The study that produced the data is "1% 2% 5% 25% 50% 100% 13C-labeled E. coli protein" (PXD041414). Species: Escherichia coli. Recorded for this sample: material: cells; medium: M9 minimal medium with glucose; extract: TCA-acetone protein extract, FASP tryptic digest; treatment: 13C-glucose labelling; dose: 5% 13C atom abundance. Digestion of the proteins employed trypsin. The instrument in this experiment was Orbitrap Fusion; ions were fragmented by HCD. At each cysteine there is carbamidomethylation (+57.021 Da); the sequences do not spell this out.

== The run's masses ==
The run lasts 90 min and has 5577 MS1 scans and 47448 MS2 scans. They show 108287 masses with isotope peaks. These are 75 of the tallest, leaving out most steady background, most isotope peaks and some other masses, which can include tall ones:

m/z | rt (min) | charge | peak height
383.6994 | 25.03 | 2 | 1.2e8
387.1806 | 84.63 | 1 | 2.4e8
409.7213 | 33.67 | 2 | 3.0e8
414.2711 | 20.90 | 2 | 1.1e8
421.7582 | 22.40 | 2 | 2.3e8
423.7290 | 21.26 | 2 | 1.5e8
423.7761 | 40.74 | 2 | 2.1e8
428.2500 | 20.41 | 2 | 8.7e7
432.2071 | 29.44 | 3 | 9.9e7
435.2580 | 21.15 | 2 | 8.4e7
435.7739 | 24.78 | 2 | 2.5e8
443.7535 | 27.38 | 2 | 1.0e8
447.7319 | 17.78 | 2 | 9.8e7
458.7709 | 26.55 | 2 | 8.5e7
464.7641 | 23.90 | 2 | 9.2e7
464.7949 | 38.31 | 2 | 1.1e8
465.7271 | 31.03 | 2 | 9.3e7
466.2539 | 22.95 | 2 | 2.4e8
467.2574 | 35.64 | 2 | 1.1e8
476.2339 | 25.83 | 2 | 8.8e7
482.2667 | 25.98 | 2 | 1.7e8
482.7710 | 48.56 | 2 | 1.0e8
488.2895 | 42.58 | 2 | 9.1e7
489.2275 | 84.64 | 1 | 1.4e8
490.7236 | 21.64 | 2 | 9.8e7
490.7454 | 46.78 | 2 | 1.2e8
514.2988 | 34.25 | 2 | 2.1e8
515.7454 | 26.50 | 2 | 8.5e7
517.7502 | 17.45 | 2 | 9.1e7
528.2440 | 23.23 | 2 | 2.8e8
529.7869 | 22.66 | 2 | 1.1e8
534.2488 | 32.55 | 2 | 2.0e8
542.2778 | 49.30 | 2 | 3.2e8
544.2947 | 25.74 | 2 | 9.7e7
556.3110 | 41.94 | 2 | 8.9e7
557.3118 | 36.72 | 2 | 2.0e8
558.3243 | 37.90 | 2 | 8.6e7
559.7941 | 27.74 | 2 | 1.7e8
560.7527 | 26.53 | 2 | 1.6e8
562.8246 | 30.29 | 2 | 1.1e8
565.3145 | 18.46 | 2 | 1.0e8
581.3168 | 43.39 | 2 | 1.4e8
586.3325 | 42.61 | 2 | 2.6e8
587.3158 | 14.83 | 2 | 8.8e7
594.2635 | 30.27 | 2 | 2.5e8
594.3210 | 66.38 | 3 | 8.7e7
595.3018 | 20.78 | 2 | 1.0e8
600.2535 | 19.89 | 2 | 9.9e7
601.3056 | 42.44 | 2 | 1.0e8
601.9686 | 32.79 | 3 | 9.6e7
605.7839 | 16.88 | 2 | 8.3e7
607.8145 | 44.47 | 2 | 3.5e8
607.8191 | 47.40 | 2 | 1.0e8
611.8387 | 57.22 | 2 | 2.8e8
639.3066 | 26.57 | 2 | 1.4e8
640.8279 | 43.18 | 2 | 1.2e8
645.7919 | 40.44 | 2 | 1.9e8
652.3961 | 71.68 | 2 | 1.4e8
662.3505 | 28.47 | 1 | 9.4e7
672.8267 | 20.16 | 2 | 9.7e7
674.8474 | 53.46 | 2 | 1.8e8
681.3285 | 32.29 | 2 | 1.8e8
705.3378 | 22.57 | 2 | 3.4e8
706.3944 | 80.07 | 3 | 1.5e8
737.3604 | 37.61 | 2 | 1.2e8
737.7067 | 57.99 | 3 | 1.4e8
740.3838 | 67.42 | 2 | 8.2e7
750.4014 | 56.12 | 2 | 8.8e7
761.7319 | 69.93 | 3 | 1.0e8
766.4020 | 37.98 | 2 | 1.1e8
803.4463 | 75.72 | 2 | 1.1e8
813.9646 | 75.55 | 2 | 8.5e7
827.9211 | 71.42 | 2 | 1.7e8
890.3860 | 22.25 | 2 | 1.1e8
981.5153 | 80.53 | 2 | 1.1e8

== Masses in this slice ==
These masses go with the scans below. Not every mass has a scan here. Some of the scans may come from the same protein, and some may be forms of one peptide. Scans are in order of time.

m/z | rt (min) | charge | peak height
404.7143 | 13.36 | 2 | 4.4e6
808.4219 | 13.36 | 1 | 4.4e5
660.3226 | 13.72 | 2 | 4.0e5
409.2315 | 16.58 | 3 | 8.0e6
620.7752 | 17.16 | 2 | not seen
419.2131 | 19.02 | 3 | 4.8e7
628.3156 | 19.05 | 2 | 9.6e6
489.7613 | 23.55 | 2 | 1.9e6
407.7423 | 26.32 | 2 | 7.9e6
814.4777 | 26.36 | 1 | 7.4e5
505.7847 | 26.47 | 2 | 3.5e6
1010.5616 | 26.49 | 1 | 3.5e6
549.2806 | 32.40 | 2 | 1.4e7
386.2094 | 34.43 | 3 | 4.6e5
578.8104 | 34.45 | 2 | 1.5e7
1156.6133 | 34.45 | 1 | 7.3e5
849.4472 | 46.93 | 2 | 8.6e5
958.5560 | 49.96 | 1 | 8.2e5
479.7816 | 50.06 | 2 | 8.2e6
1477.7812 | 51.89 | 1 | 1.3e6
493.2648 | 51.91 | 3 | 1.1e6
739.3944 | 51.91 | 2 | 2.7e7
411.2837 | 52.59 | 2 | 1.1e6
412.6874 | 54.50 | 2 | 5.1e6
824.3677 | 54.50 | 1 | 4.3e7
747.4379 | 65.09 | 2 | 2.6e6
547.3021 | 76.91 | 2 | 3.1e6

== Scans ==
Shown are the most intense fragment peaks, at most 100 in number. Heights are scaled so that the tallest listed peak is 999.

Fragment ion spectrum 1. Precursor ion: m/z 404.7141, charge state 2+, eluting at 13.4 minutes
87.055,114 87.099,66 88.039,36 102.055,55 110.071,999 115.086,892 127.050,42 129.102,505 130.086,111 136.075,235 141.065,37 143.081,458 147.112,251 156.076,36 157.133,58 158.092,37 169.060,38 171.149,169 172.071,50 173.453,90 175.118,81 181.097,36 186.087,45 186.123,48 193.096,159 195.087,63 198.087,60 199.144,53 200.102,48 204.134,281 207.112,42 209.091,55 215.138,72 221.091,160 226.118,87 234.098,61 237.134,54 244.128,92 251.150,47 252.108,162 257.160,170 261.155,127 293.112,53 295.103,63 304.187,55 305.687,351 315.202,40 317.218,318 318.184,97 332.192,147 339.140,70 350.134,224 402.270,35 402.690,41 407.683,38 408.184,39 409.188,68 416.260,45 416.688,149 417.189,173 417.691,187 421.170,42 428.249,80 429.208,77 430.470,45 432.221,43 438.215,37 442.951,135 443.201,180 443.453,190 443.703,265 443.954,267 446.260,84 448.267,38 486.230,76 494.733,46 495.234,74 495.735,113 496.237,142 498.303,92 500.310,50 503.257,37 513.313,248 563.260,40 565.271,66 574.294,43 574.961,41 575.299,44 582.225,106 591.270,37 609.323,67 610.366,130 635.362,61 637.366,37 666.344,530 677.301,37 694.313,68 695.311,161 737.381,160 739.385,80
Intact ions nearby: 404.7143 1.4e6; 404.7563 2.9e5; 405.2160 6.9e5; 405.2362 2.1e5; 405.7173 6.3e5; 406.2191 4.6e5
Marked peaks: 147.112 y1 | 204.134 y2 | 317.218 y3 | 446.260 y4 | 609.323 y5 | 666.344 y6 | 737.381 y7 | 143.081 b2 | 200.102 b3 | 129.102 y1-H2O | 130.086 y1-NH3 | 186.123 y2-H2O | 428.249 y4-H2O | 115.086 a2 | 350.134 internal GYE | 421.170 internal AGYE | 102.055 immonium E | 136.075 immonium Y
Proposed sequence: AAGYELGK
Confidence: 99%

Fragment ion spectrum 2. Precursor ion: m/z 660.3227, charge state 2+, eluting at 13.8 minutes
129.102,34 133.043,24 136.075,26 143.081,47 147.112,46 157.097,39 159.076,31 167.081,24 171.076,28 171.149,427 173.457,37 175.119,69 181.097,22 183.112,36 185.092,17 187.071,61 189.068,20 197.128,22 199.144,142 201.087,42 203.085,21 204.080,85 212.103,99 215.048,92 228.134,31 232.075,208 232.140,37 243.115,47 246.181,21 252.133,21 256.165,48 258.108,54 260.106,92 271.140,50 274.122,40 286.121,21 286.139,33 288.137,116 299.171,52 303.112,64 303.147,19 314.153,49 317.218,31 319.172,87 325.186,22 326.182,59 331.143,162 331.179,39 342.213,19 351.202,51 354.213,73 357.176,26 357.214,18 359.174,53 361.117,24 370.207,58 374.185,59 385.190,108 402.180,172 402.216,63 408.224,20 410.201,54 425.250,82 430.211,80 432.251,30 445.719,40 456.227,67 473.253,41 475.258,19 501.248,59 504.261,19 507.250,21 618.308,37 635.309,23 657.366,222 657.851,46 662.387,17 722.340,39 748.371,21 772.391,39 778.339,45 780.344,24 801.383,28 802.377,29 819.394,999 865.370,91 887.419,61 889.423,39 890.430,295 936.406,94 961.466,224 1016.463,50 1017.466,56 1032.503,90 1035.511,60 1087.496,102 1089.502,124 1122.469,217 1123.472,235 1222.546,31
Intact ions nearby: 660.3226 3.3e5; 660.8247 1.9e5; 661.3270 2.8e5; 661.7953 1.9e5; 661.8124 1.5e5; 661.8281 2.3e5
Marked peaks: 175.119 y1 | 319.172 y3 | 507.250 y5 | 635.309 y7 | 722.340 y8 | 819.394 y9 | 410.201 y9++ | 890.430 y10 | 445.719 y10++ | 961.466 y11 | 1032.503 y12 | 157.097 b2 | 288.137 b3 | 359.174 b4 | 430.211 b5 | 501.248 b6 | 801.383 y9-H2O | 129.102 a2 | 331.179 a4 | 402.216 a5 | 473.253 a6 | 260.106 internal GMA | 274.122 internal MAA | 331.143 internal GMAA
Proposed sequence: VGMAAAPSGASTGSR
Confidence: 99%

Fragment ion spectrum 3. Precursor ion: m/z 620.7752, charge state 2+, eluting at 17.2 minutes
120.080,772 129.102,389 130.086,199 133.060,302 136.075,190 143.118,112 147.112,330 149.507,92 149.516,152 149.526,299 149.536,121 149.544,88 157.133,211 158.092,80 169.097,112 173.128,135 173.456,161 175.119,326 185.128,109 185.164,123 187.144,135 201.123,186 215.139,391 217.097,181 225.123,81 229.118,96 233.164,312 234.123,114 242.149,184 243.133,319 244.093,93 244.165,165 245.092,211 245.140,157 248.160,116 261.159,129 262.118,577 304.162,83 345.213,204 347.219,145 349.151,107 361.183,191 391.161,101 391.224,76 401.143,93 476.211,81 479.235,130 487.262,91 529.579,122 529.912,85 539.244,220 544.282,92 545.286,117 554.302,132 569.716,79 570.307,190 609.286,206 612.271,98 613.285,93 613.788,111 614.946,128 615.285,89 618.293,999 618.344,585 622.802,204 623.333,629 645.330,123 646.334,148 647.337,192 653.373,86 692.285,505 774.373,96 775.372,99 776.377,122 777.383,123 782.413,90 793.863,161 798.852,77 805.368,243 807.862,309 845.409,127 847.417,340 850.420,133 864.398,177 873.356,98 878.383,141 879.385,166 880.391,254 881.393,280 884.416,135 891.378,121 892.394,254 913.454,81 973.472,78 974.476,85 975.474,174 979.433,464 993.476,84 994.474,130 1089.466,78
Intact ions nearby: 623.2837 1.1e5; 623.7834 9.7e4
Marked peaks: 175.119 y1 | 304.162 y2 | 361.183 y3 | 476.211 y4 | 692.285 y6 | 805.368 y7 | 892.394 y8 | 979.433 y9 | 262.118 b2 | 349.151 b3 | 158.092 y1-NH3 | 245.092 b2-NH3 | 618.293 b6-H2O | 234.123 a2 | 120.080 immonium F
Proposed sequence: FNSSLSEDGQ[Deamidated]R
Confidence: 99%

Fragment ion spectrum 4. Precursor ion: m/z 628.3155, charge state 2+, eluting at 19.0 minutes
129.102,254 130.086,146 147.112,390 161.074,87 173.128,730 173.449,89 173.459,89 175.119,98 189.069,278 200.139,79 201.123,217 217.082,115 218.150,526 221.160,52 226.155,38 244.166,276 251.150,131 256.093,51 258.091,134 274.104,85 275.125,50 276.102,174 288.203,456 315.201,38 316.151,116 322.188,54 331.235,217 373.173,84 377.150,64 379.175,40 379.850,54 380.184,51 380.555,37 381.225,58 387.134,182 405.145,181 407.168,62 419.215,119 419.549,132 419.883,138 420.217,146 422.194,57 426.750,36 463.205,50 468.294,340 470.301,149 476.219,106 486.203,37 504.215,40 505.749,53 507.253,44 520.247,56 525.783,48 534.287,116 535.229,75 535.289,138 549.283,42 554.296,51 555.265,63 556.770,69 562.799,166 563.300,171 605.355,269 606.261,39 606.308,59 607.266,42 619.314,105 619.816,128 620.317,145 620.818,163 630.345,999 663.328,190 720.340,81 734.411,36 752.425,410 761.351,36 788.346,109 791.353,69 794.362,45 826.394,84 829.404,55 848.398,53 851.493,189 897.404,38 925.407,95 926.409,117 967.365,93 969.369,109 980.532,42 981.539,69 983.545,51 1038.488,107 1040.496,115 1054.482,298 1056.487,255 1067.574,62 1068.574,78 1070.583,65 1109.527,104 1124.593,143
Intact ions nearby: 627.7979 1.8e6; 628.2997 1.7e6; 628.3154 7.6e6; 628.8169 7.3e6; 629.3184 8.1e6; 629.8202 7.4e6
Marked peaks: 147.112 y1 | 218.150 y2 | 331.235 y3 | 468.294 y4 | 605.355 y5 | 752.425 y6 | 851.493 y7 | 980.532 y8 | 1067.574 y9 | 534.287 y9++ | 1124.593 y10 | 562.799 y10++ | 189.069 b2 | 276.102 b3 | 405.145 b4 | 504.215 b5 | 788.346 b7 | 925.407 b8 | 463.205 b8++ | 1038.488 b9 | 1109.527 b10 | 555.265 b10++ | 129.102 y1-H2O | 130.086 y1-NH3 | 200.139 y2-H2O | 201.123 y2-NH3 | 258.091 b3-H2O | 387.134 b4-H2O | 486.203 b5-H2O | 161.074 a2 | 377.150 a4 | 476.219 a5 | 897.404 a8 | 619.314 prec-H2O++ | 256.093 internal GSE-H2O | 274.104 internal GSE | 316.151 internal SEV | 322.188 internal HLA | 373.173 internal GSEV | 422.194 internal FHH | 563.300 y10++ isotope | 619.816 prec-H2O++ isotope | 620.317 prec-H2O++ 2nd isotope | 620.818 prec-H2O++ 3rd isotope | 1068.574 y9 isotope
Proposed sequence: MGSEVFHHLAK
Confidence: 99%

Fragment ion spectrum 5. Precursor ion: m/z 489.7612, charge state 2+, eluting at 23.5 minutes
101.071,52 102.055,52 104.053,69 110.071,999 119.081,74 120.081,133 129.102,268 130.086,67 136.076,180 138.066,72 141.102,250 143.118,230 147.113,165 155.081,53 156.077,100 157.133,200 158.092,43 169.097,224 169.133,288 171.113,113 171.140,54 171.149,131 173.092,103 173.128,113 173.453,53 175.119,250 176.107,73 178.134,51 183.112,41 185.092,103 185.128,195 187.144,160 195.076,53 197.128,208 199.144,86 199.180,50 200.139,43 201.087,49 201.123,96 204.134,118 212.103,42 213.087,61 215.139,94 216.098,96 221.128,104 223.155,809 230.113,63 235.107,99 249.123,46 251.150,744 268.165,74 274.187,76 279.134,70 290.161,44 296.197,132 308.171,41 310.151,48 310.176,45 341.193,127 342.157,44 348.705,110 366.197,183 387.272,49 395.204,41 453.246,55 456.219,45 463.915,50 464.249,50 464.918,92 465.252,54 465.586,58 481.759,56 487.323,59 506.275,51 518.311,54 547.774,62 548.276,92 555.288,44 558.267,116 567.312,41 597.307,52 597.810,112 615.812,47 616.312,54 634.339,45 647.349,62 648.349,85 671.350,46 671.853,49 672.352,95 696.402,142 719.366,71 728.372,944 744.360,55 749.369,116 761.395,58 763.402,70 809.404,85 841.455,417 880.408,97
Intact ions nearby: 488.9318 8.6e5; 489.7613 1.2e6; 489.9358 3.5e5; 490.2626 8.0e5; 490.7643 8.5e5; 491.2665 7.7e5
Marked peaks: 175.119 y1 | 395.204 y3 | 558.267 y4 | 671.350 y5 | 728.372 y6 | 841.455 y7 | 251.150 b2 | 308.171 b3 | 158.092 y1-NH3 | 290.161 b3-H2O | 223.155 a2 | 110.071 immonium H | 136.076 immonium Y
Proposed sequence: HLGIYGYR
Confidence: 99%

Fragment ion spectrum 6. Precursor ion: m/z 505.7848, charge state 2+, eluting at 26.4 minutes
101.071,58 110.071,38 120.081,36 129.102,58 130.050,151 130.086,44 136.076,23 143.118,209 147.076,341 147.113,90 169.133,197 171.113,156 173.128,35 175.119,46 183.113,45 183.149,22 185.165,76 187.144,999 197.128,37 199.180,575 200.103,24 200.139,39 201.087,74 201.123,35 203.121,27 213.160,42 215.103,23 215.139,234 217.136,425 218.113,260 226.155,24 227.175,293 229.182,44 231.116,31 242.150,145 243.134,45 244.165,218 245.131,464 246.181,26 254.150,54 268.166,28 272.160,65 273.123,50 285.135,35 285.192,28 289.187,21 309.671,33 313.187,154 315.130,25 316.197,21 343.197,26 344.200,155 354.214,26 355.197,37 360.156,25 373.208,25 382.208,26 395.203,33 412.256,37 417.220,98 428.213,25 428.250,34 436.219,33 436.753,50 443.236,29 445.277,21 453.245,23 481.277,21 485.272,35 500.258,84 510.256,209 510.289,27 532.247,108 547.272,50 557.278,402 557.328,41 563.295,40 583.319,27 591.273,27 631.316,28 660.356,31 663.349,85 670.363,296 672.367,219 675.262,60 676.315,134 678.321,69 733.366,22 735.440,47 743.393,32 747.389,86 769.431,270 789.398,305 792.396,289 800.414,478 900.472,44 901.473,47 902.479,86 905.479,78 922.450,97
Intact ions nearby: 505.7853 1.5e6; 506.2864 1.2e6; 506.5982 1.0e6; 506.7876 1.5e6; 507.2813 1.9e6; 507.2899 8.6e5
Marked peaks: 147.076 y1 | 218.113 y2 | 428.250 y4 | 485.272 y5 | 171.113 b2 | 242.150 b3 | 313.187 b4 | 412.256 b5 | 583.319 b7 | 130.050 y1-NH3 | 200.103 y2-H2O | 201.087 y2-NH3 | 663.349 b8-NH3 | 143.118 a2 | 285.192 a4 | 101.071 immonium Q
Proposed sequence: AVAAVNGPIAQ
Confidence: 99%

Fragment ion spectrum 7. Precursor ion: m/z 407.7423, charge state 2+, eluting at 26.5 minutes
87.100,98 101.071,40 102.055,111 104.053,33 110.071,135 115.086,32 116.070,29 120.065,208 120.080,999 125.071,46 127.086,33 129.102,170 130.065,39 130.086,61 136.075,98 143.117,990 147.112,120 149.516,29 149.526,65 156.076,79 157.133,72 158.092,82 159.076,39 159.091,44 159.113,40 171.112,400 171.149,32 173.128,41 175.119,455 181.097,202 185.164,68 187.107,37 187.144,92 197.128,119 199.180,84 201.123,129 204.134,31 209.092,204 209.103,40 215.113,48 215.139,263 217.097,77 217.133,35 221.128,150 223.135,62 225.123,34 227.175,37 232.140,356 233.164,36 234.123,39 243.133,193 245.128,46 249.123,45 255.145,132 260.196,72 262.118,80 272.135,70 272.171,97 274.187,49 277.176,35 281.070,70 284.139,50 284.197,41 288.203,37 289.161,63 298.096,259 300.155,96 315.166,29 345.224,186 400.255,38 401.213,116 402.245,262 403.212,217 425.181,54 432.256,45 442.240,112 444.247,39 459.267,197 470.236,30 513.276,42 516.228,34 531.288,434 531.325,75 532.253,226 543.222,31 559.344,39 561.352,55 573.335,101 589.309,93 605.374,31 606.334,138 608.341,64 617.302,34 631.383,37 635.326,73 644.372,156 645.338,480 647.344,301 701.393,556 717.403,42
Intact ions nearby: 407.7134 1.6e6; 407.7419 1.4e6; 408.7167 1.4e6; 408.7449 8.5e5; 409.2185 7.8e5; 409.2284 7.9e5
Marked peaks: 175.119 y1 | 289.161 y2 | 402.245 y3 | 531.288 y4 | 644.372 y5 | 701.393 y6 | 171.112 b2 | 284.197 b3 | 158.092 y1-NH3 | 272.135 y2-NH3 | 513.276 y4-H2O | 143.117 a2 | 300.155 internal GIE | 102.055 immonium E
Proposed sequence: LGIEINR
Confidence: 99%

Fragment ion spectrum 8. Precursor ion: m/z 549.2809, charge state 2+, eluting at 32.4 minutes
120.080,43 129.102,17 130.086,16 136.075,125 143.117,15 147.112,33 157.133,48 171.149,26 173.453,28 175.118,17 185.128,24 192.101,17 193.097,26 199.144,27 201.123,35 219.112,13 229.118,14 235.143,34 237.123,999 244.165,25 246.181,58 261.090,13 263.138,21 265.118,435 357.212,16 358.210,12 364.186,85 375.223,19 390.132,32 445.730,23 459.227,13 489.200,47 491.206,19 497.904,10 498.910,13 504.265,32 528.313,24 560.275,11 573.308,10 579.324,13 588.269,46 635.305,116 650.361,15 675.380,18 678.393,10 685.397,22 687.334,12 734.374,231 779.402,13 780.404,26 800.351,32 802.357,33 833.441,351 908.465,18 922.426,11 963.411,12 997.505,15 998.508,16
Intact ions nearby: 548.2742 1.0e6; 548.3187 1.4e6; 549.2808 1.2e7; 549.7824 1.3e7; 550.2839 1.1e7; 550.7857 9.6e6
Marked peaks: 147.112 y1 | 246.181 y2 | 375.223 y3 | 504.265 y4 | 635.305 y5 | 734.374 y6 | 833.441 y7 | 265.118 b2 | 364.186 b3 | 129.102 y1-H2O | 130.086 y1-NH3 | 357.212 y3-H2O | 237.123 a2 | 171.149 internal VV-CO | 199.144 internal VV | 201.123 internal EV-CO | 229.118 internal EV | 235.143 internal YV-CO | 261.090 internal ME | 263.138 internal YV | 390.132 internal MEE | 459.227 internal VVME | 489.200 internal VMEE | 136.075 immonium Y
Proposed sequence: TYVVMEEVK
Confidence: 99%

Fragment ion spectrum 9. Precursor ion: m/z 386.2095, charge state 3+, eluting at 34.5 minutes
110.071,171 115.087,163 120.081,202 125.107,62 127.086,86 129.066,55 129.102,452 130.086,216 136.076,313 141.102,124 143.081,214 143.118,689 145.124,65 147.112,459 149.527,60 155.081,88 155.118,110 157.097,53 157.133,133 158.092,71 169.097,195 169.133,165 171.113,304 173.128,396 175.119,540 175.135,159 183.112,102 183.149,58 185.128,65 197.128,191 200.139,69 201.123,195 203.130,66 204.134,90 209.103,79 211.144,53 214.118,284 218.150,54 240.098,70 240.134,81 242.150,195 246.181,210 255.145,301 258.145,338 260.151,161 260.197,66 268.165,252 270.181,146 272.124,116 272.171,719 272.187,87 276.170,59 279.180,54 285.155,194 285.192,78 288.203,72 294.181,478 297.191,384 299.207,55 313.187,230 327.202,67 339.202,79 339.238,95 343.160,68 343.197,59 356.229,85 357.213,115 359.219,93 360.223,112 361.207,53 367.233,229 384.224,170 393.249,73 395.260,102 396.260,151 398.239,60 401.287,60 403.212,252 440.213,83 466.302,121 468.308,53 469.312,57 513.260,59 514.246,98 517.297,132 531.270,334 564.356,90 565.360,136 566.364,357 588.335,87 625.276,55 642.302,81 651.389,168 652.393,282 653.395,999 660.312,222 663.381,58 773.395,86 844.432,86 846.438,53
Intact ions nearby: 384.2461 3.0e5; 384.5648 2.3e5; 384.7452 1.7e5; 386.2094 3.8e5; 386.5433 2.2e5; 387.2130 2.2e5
Marked peaks: 175.119 y1 | 272.171 y2 | 403.212 y3 | 531.270 y4 | 660.312 y5 | 773.395 y6 | 844.432 y7 | 171.113 b2 | 242.150 b3 | 313.187 b4 | 384.224 b5 | 158.092 y1-NH3 | 255.145 y2-NH3 | 513.260 y4-H2O | 514.246 y4-NH3 | 642.302 y5-H2O | 143.118 a2 | 285.192 a4 | 356.229 a5 | 214.118 internal AAA | 327.202 internal AAAL
Proposed sequence: AVAAALEQMPR
Confidence: 99%

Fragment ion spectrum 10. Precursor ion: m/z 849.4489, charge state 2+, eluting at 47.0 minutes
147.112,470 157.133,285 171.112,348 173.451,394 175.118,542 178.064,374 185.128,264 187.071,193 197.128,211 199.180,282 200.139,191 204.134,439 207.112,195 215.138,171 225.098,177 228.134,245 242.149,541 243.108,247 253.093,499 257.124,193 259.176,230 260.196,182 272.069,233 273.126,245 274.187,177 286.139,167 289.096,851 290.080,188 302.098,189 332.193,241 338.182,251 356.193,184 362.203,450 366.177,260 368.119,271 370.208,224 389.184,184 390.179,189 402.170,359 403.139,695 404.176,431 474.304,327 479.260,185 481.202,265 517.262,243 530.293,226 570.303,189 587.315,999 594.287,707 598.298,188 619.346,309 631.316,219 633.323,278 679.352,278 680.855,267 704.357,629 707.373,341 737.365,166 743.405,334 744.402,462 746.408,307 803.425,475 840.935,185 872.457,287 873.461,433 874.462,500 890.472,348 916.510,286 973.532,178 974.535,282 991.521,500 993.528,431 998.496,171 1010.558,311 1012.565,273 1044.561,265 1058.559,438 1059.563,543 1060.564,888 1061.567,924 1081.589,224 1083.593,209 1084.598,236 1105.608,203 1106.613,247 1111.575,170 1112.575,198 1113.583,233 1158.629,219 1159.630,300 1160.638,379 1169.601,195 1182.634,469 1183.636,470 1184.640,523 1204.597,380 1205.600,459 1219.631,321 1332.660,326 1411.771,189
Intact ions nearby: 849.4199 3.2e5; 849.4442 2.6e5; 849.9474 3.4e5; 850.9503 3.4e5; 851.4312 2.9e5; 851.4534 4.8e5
Marked peaks: 147.112 y1 | 204.134 y2 | 362.203 y4 | 530.293 y6 | 587.315 y7 | 743.405 y9 | 890.472 y10 | 991.521 y11 | 1219.631 y13 | 479.260 b4 | 594.287 b5 | 707.373 b6 | 1111.575 b10 | 633.323 b12++ | 872.457 y10-H2O | 199.180 a2 | 840.935 prec-NH3++ | 366.177 internal LDH | 368.119 internal DHD | 481.202 internal LDHD | 1112.575 b10 isotope | 1113.583 b10 2nd isotope
Proposed sequence: ILDHDITFGVGPAGTGK
Confidence: 99%

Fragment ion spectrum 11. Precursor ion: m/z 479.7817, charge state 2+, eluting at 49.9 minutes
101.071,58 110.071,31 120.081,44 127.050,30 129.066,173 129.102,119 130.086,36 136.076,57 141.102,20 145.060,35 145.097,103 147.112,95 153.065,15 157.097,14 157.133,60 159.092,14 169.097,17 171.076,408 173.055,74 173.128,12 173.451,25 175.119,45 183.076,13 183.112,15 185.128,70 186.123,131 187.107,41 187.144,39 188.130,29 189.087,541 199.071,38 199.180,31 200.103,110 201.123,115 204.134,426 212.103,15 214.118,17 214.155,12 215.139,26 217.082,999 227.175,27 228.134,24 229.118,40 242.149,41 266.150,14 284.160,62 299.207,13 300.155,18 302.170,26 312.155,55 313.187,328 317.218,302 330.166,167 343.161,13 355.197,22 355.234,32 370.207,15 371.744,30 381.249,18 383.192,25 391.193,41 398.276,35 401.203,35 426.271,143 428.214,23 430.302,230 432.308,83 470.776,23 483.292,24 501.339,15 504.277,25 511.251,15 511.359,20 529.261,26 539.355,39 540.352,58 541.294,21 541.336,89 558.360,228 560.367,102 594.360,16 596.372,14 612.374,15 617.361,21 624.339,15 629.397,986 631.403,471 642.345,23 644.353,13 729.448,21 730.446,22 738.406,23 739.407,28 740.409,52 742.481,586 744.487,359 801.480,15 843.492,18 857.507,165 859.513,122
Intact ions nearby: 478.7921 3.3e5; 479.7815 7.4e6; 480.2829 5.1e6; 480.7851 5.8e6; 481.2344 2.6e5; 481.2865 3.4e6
Marked peaks: 147.112 y1 | 204.134 y2 | 317.218 y3 | 430.302 y4 | 558.360 y5 | 629.397 y6 | 742.481 y7 | 371.744 y7++ | 857.507 y8 | 217.082 b2 | 330.166 b3 | 401.203 b4 | 529.261 b5 | 642.345 b6 | 129.102 y1-H2O | 130.086 y1-NH3 | 186.123 y2-H2O | 187.107 y2-NH3 | 299.207 y3-H2O | 541.336 y5-NH3 | 612.374 y6-NH3 | 199.071 b2-H2O | 312.155 b3-H2O | 383.192 b4-H2O | 511.251 b5-H2O | 624.339 b6-H2O | 738.406 b7-NH3 | 189.087 a2 | 302.170 a3 | 470.776 prec-H2O++ | 157.133 internal IA-CO | 185.128 internal IA | 199.180 internal LL-CO | 200.103 internal AQ | 201.123 internal DI-CO | 214.155 internal QL-CO | 227.175 internal LL | 229.118 internal DI | 242.149 internal QL | 300.155 internal DIA | 313.187 internal IAQ | 355.234 internal QLL | 426.271 internal IAQL | 428.214 internal DIAQ | 101.071 immonium Q
Proposed sequence: TDIAQLLGK
Confidence: 99%

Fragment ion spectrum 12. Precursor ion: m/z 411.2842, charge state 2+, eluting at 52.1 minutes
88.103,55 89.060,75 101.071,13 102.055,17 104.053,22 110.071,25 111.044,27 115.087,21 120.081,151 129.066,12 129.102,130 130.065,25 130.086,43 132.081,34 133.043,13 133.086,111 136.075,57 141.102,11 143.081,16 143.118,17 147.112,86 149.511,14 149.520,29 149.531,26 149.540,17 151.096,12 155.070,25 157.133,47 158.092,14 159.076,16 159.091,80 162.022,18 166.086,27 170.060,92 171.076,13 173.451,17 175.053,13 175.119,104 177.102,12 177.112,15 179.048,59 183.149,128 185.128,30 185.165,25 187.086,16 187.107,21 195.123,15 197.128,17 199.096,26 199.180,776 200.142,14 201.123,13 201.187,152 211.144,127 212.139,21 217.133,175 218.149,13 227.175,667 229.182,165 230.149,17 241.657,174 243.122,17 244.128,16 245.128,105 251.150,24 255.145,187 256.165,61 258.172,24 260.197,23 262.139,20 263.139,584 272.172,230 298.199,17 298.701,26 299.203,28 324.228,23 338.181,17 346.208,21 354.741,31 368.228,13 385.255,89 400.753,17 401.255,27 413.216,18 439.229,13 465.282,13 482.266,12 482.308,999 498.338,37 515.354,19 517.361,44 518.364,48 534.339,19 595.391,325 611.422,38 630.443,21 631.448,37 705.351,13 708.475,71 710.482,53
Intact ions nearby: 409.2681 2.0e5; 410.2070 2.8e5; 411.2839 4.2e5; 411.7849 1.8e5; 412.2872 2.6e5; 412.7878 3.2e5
Marked peaks: 175.119 y1 | 272.172 y2 | 385.255 y3 | 482.308 y4 | 241.657 y4++ | 595.391 y5 | 298.199 y5++ | 708.475 y6 | 354.741 y6++ | 227.175 b2 | 158.092 y1-NH3 | 255.145 y2-NH3 | 368.228 y3-NH3 | 465.282 y4-NH3 | 199.180 a2 | 183.149 internal LP-CO | 211.144 internal LP | 324.228 internal LLP
Proposed sequence: LLLPIPR
Confidence: 99%

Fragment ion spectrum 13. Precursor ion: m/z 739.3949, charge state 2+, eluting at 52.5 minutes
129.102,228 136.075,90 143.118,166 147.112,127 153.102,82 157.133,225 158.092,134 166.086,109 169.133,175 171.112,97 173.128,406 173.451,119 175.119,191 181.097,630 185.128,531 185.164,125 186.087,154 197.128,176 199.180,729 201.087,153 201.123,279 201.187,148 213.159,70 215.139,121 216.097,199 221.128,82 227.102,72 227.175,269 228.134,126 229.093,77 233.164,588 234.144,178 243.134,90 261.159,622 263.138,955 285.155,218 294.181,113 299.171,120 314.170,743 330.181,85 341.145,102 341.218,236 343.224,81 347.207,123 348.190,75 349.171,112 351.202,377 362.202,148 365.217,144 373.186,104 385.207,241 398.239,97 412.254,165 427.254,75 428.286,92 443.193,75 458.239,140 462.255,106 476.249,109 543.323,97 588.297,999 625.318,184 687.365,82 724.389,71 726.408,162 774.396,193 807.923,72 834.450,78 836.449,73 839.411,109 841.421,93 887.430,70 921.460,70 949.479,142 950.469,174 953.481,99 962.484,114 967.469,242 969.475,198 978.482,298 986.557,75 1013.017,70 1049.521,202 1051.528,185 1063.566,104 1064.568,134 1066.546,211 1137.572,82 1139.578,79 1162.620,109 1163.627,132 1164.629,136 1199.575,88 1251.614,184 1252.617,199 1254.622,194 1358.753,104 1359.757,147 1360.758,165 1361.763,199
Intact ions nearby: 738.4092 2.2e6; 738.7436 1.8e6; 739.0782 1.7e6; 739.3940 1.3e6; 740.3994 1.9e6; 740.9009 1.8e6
Marked peaks: 147.112 y1 | 234.144 y2 | 349.171 y3 | 462.255 y4 | 625.318 y5 | 724.389 y6 | 839.411 y7 | 967.469 y8 | 1066.546 y9 | 1137.572 y10 | 1251.614 y11 | 227.175 b2 | 341.218 b3 | 412.254 b4 | 129.102 y1-H2O | 1049.521 y9-NH3 | 836.449 b8-NH3 | 199.180 a2 | 136.075 immonium Y | 1252.617 y11 isotope
Proposed sequence: LINAVQDVYLDSK
Confidence: 99%
Looks chimeric with: IAELAGFSVPENTK (2+), giving 185.128 b2 | 314.170 b3 | 362.202 y3 | 427.254 b4 | 588.297 y5 | 687.365 y6 | 774.396 y7 | 921.460 y8 | 978.482 y9

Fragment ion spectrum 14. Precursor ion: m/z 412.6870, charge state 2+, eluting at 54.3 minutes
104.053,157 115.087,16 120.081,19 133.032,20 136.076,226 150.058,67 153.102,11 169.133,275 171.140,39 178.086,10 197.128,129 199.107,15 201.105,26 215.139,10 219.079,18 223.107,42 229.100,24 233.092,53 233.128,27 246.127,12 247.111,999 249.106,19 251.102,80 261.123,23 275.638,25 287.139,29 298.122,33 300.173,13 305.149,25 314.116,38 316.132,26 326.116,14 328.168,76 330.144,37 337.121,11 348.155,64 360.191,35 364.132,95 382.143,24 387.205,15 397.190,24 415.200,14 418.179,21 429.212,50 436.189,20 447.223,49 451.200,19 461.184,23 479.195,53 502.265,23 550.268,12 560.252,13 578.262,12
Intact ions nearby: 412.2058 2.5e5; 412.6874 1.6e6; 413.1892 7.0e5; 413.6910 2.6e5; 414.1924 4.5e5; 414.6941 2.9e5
Marked peaks: 150.058 y1 | 247.111 y2 | 251.102 b2 | 382.143 b3 | 479.195 b4 | 578.262 b5 | 229.100 y2-H2O | 328.168 y3-H2O | 233.092 b2-H2O | 364.132 b3-H2O | 461.184 b4-H2O | 560.252 b5-H2O | 223.107 a2 | 451.200 a4 | 550.268 a5 | 169.133 internal PV-CO | 197.128 internal PV | 219.079 internal SM | 298.122 internal SMP-H2O | 316.132 internal SMP | 415.200 internal SMPV | 104.053 immonium M | 136.076 immonium Y
Proposed sequence: YSMPVPM
Confidence: 98%

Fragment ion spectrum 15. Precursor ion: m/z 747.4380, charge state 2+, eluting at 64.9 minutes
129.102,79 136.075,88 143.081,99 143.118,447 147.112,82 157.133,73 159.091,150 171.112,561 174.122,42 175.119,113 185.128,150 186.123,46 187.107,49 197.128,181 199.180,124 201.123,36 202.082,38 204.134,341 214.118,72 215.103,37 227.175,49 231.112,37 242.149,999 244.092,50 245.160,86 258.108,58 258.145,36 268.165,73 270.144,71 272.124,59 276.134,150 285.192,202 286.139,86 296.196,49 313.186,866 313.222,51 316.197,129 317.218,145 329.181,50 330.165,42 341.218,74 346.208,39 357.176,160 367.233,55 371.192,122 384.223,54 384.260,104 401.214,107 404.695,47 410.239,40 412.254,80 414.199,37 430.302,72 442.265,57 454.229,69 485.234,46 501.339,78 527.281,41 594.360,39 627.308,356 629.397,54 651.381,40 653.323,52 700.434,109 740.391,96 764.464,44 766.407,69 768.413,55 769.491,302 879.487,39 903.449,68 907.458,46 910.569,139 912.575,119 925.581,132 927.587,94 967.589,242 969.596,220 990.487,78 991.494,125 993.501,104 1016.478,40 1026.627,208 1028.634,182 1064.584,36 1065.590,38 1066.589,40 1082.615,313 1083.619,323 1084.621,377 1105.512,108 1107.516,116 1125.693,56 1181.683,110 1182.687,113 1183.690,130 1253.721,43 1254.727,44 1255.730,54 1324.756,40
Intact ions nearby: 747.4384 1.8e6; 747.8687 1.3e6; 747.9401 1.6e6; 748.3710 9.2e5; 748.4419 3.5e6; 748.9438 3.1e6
Against scan 6, the neutral mass is about 483.31 Da heavier. Recurring here: that scan's b2, b3, b4 and b5.
Marked peaks: 147.112 y1 | 204.134 y2 | 317.218 y3 | 430.302 y4 | 501.339 y5 | 629.397 y6 | 700.434 y7 | 910.569 y9 | 967.589 y10 | 1082.615 y11 | 1181.683 y12 | 171.112 b2 | 242.149 b3 | 313.186 b4 | 412.254 b5 | 527.281 b6 | 129.102 y1-H2O | 186.123 y2-H2O | 187.107 y2-NH3 | 1065.590 y11-NH3 | 143.118 a2 | 285.192 a4 | 384.260 a5 | 268.165 internal GPI | 272.124 internal VN[Deamidated]G | 286.139 internal AVN[Deamidated] | 341.218 internal VAAV | 357.176 internal AAVN[Deamidated] | 384.223 internal IAQA | 410.239 internal PIAQ | 594.360 internal PIAQAL | 1066.589 y11-NH3 isotope | 1083.619 y11 isotope | 1084.621 y11 2nd isotope | 1182.687 y12 isotope | 1183.690 y12 2nd isotope
Proposed sequence: AVAAVN[Deamidated]GPIAQALIGK
Confidence: 99%

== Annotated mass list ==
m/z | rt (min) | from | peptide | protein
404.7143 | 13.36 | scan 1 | AAGYELGK | eno
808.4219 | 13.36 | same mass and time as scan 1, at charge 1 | AAGYELGK | eno
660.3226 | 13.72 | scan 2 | VGMAAAPSGASTGSR | eno
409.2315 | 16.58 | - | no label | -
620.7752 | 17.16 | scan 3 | FNSSLSEDGQ[Deamidated]R | aceF
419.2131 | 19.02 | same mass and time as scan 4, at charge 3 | MGSEVFHHLAK | eno
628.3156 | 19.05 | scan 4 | MGSEVFHHLAK | eno
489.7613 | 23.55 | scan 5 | HLGIYGYR | kdsB
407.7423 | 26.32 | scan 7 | LGIEINR | ybeZ
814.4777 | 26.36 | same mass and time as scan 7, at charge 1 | LGIEINR | ybeZ
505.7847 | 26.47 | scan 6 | AVAAVNGPIAQ | eno
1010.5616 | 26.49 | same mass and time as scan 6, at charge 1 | AVAAVNGPIAQ | eno
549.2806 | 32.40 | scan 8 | TYVVMEEVK | lrp
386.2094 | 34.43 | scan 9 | AVAAALEQMPR | aceF
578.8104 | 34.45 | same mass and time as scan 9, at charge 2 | AVAAALEQMPR | aceF
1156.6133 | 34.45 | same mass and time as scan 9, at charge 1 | AVAAALEQMPR | aceF
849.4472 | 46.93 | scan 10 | ILDHDITFGVGPAGTGK | ybeZ
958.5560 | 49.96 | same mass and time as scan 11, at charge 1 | TDIAQLLGK | fbaB
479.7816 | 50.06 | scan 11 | TDIAQLLGK | fbaB
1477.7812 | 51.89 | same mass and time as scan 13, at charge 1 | LINAVQDVYLDSK | fbaB
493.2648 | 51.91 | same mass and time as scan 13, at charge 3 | LINAVQDVYLDSK | fbaB
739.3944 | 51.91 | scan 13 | LINAVQDVYLDSK | fbaB
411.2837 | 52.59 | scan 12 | LLLPIPR | hemY
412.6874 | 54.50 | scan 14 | YSMPVPM | eno
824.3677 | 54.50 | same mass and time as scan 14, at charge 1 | YSMPVPM | eno
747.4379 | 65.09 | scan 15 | AVAAVN[Deamidated]GPIAQALIGK | eno
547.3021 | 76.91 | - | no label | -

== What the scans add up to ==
- Scans 1, 2, 4, 6, 14 and 15: 6 peptides of Enolase (eno, P0A6Q1). These scans cover residues 32-46, 67-82, 144-150, 185-195 and 232-239 of its 432 residues.
- Scans 3 and 9: 2 peptides of Dihydrolipoyllysine-residue acetyltransferase component of pyruvate dehydrogenase complex (aceF, P06959). These scans cover residues 466-487 of its 630 residues.
- Scans 7 and 10: 2 peptides of PhoH-like protein (ybeZ, P0A9K5). These scans cover residues 36-42 and 132-148 of its 346 residues.
- Scans 11 and 13: 2 peptides of Fructose-bisphosphate aldolase class 1 (fbaB, P0A991). These scans cover residues 2-10 and 334-346 of its 350 residues.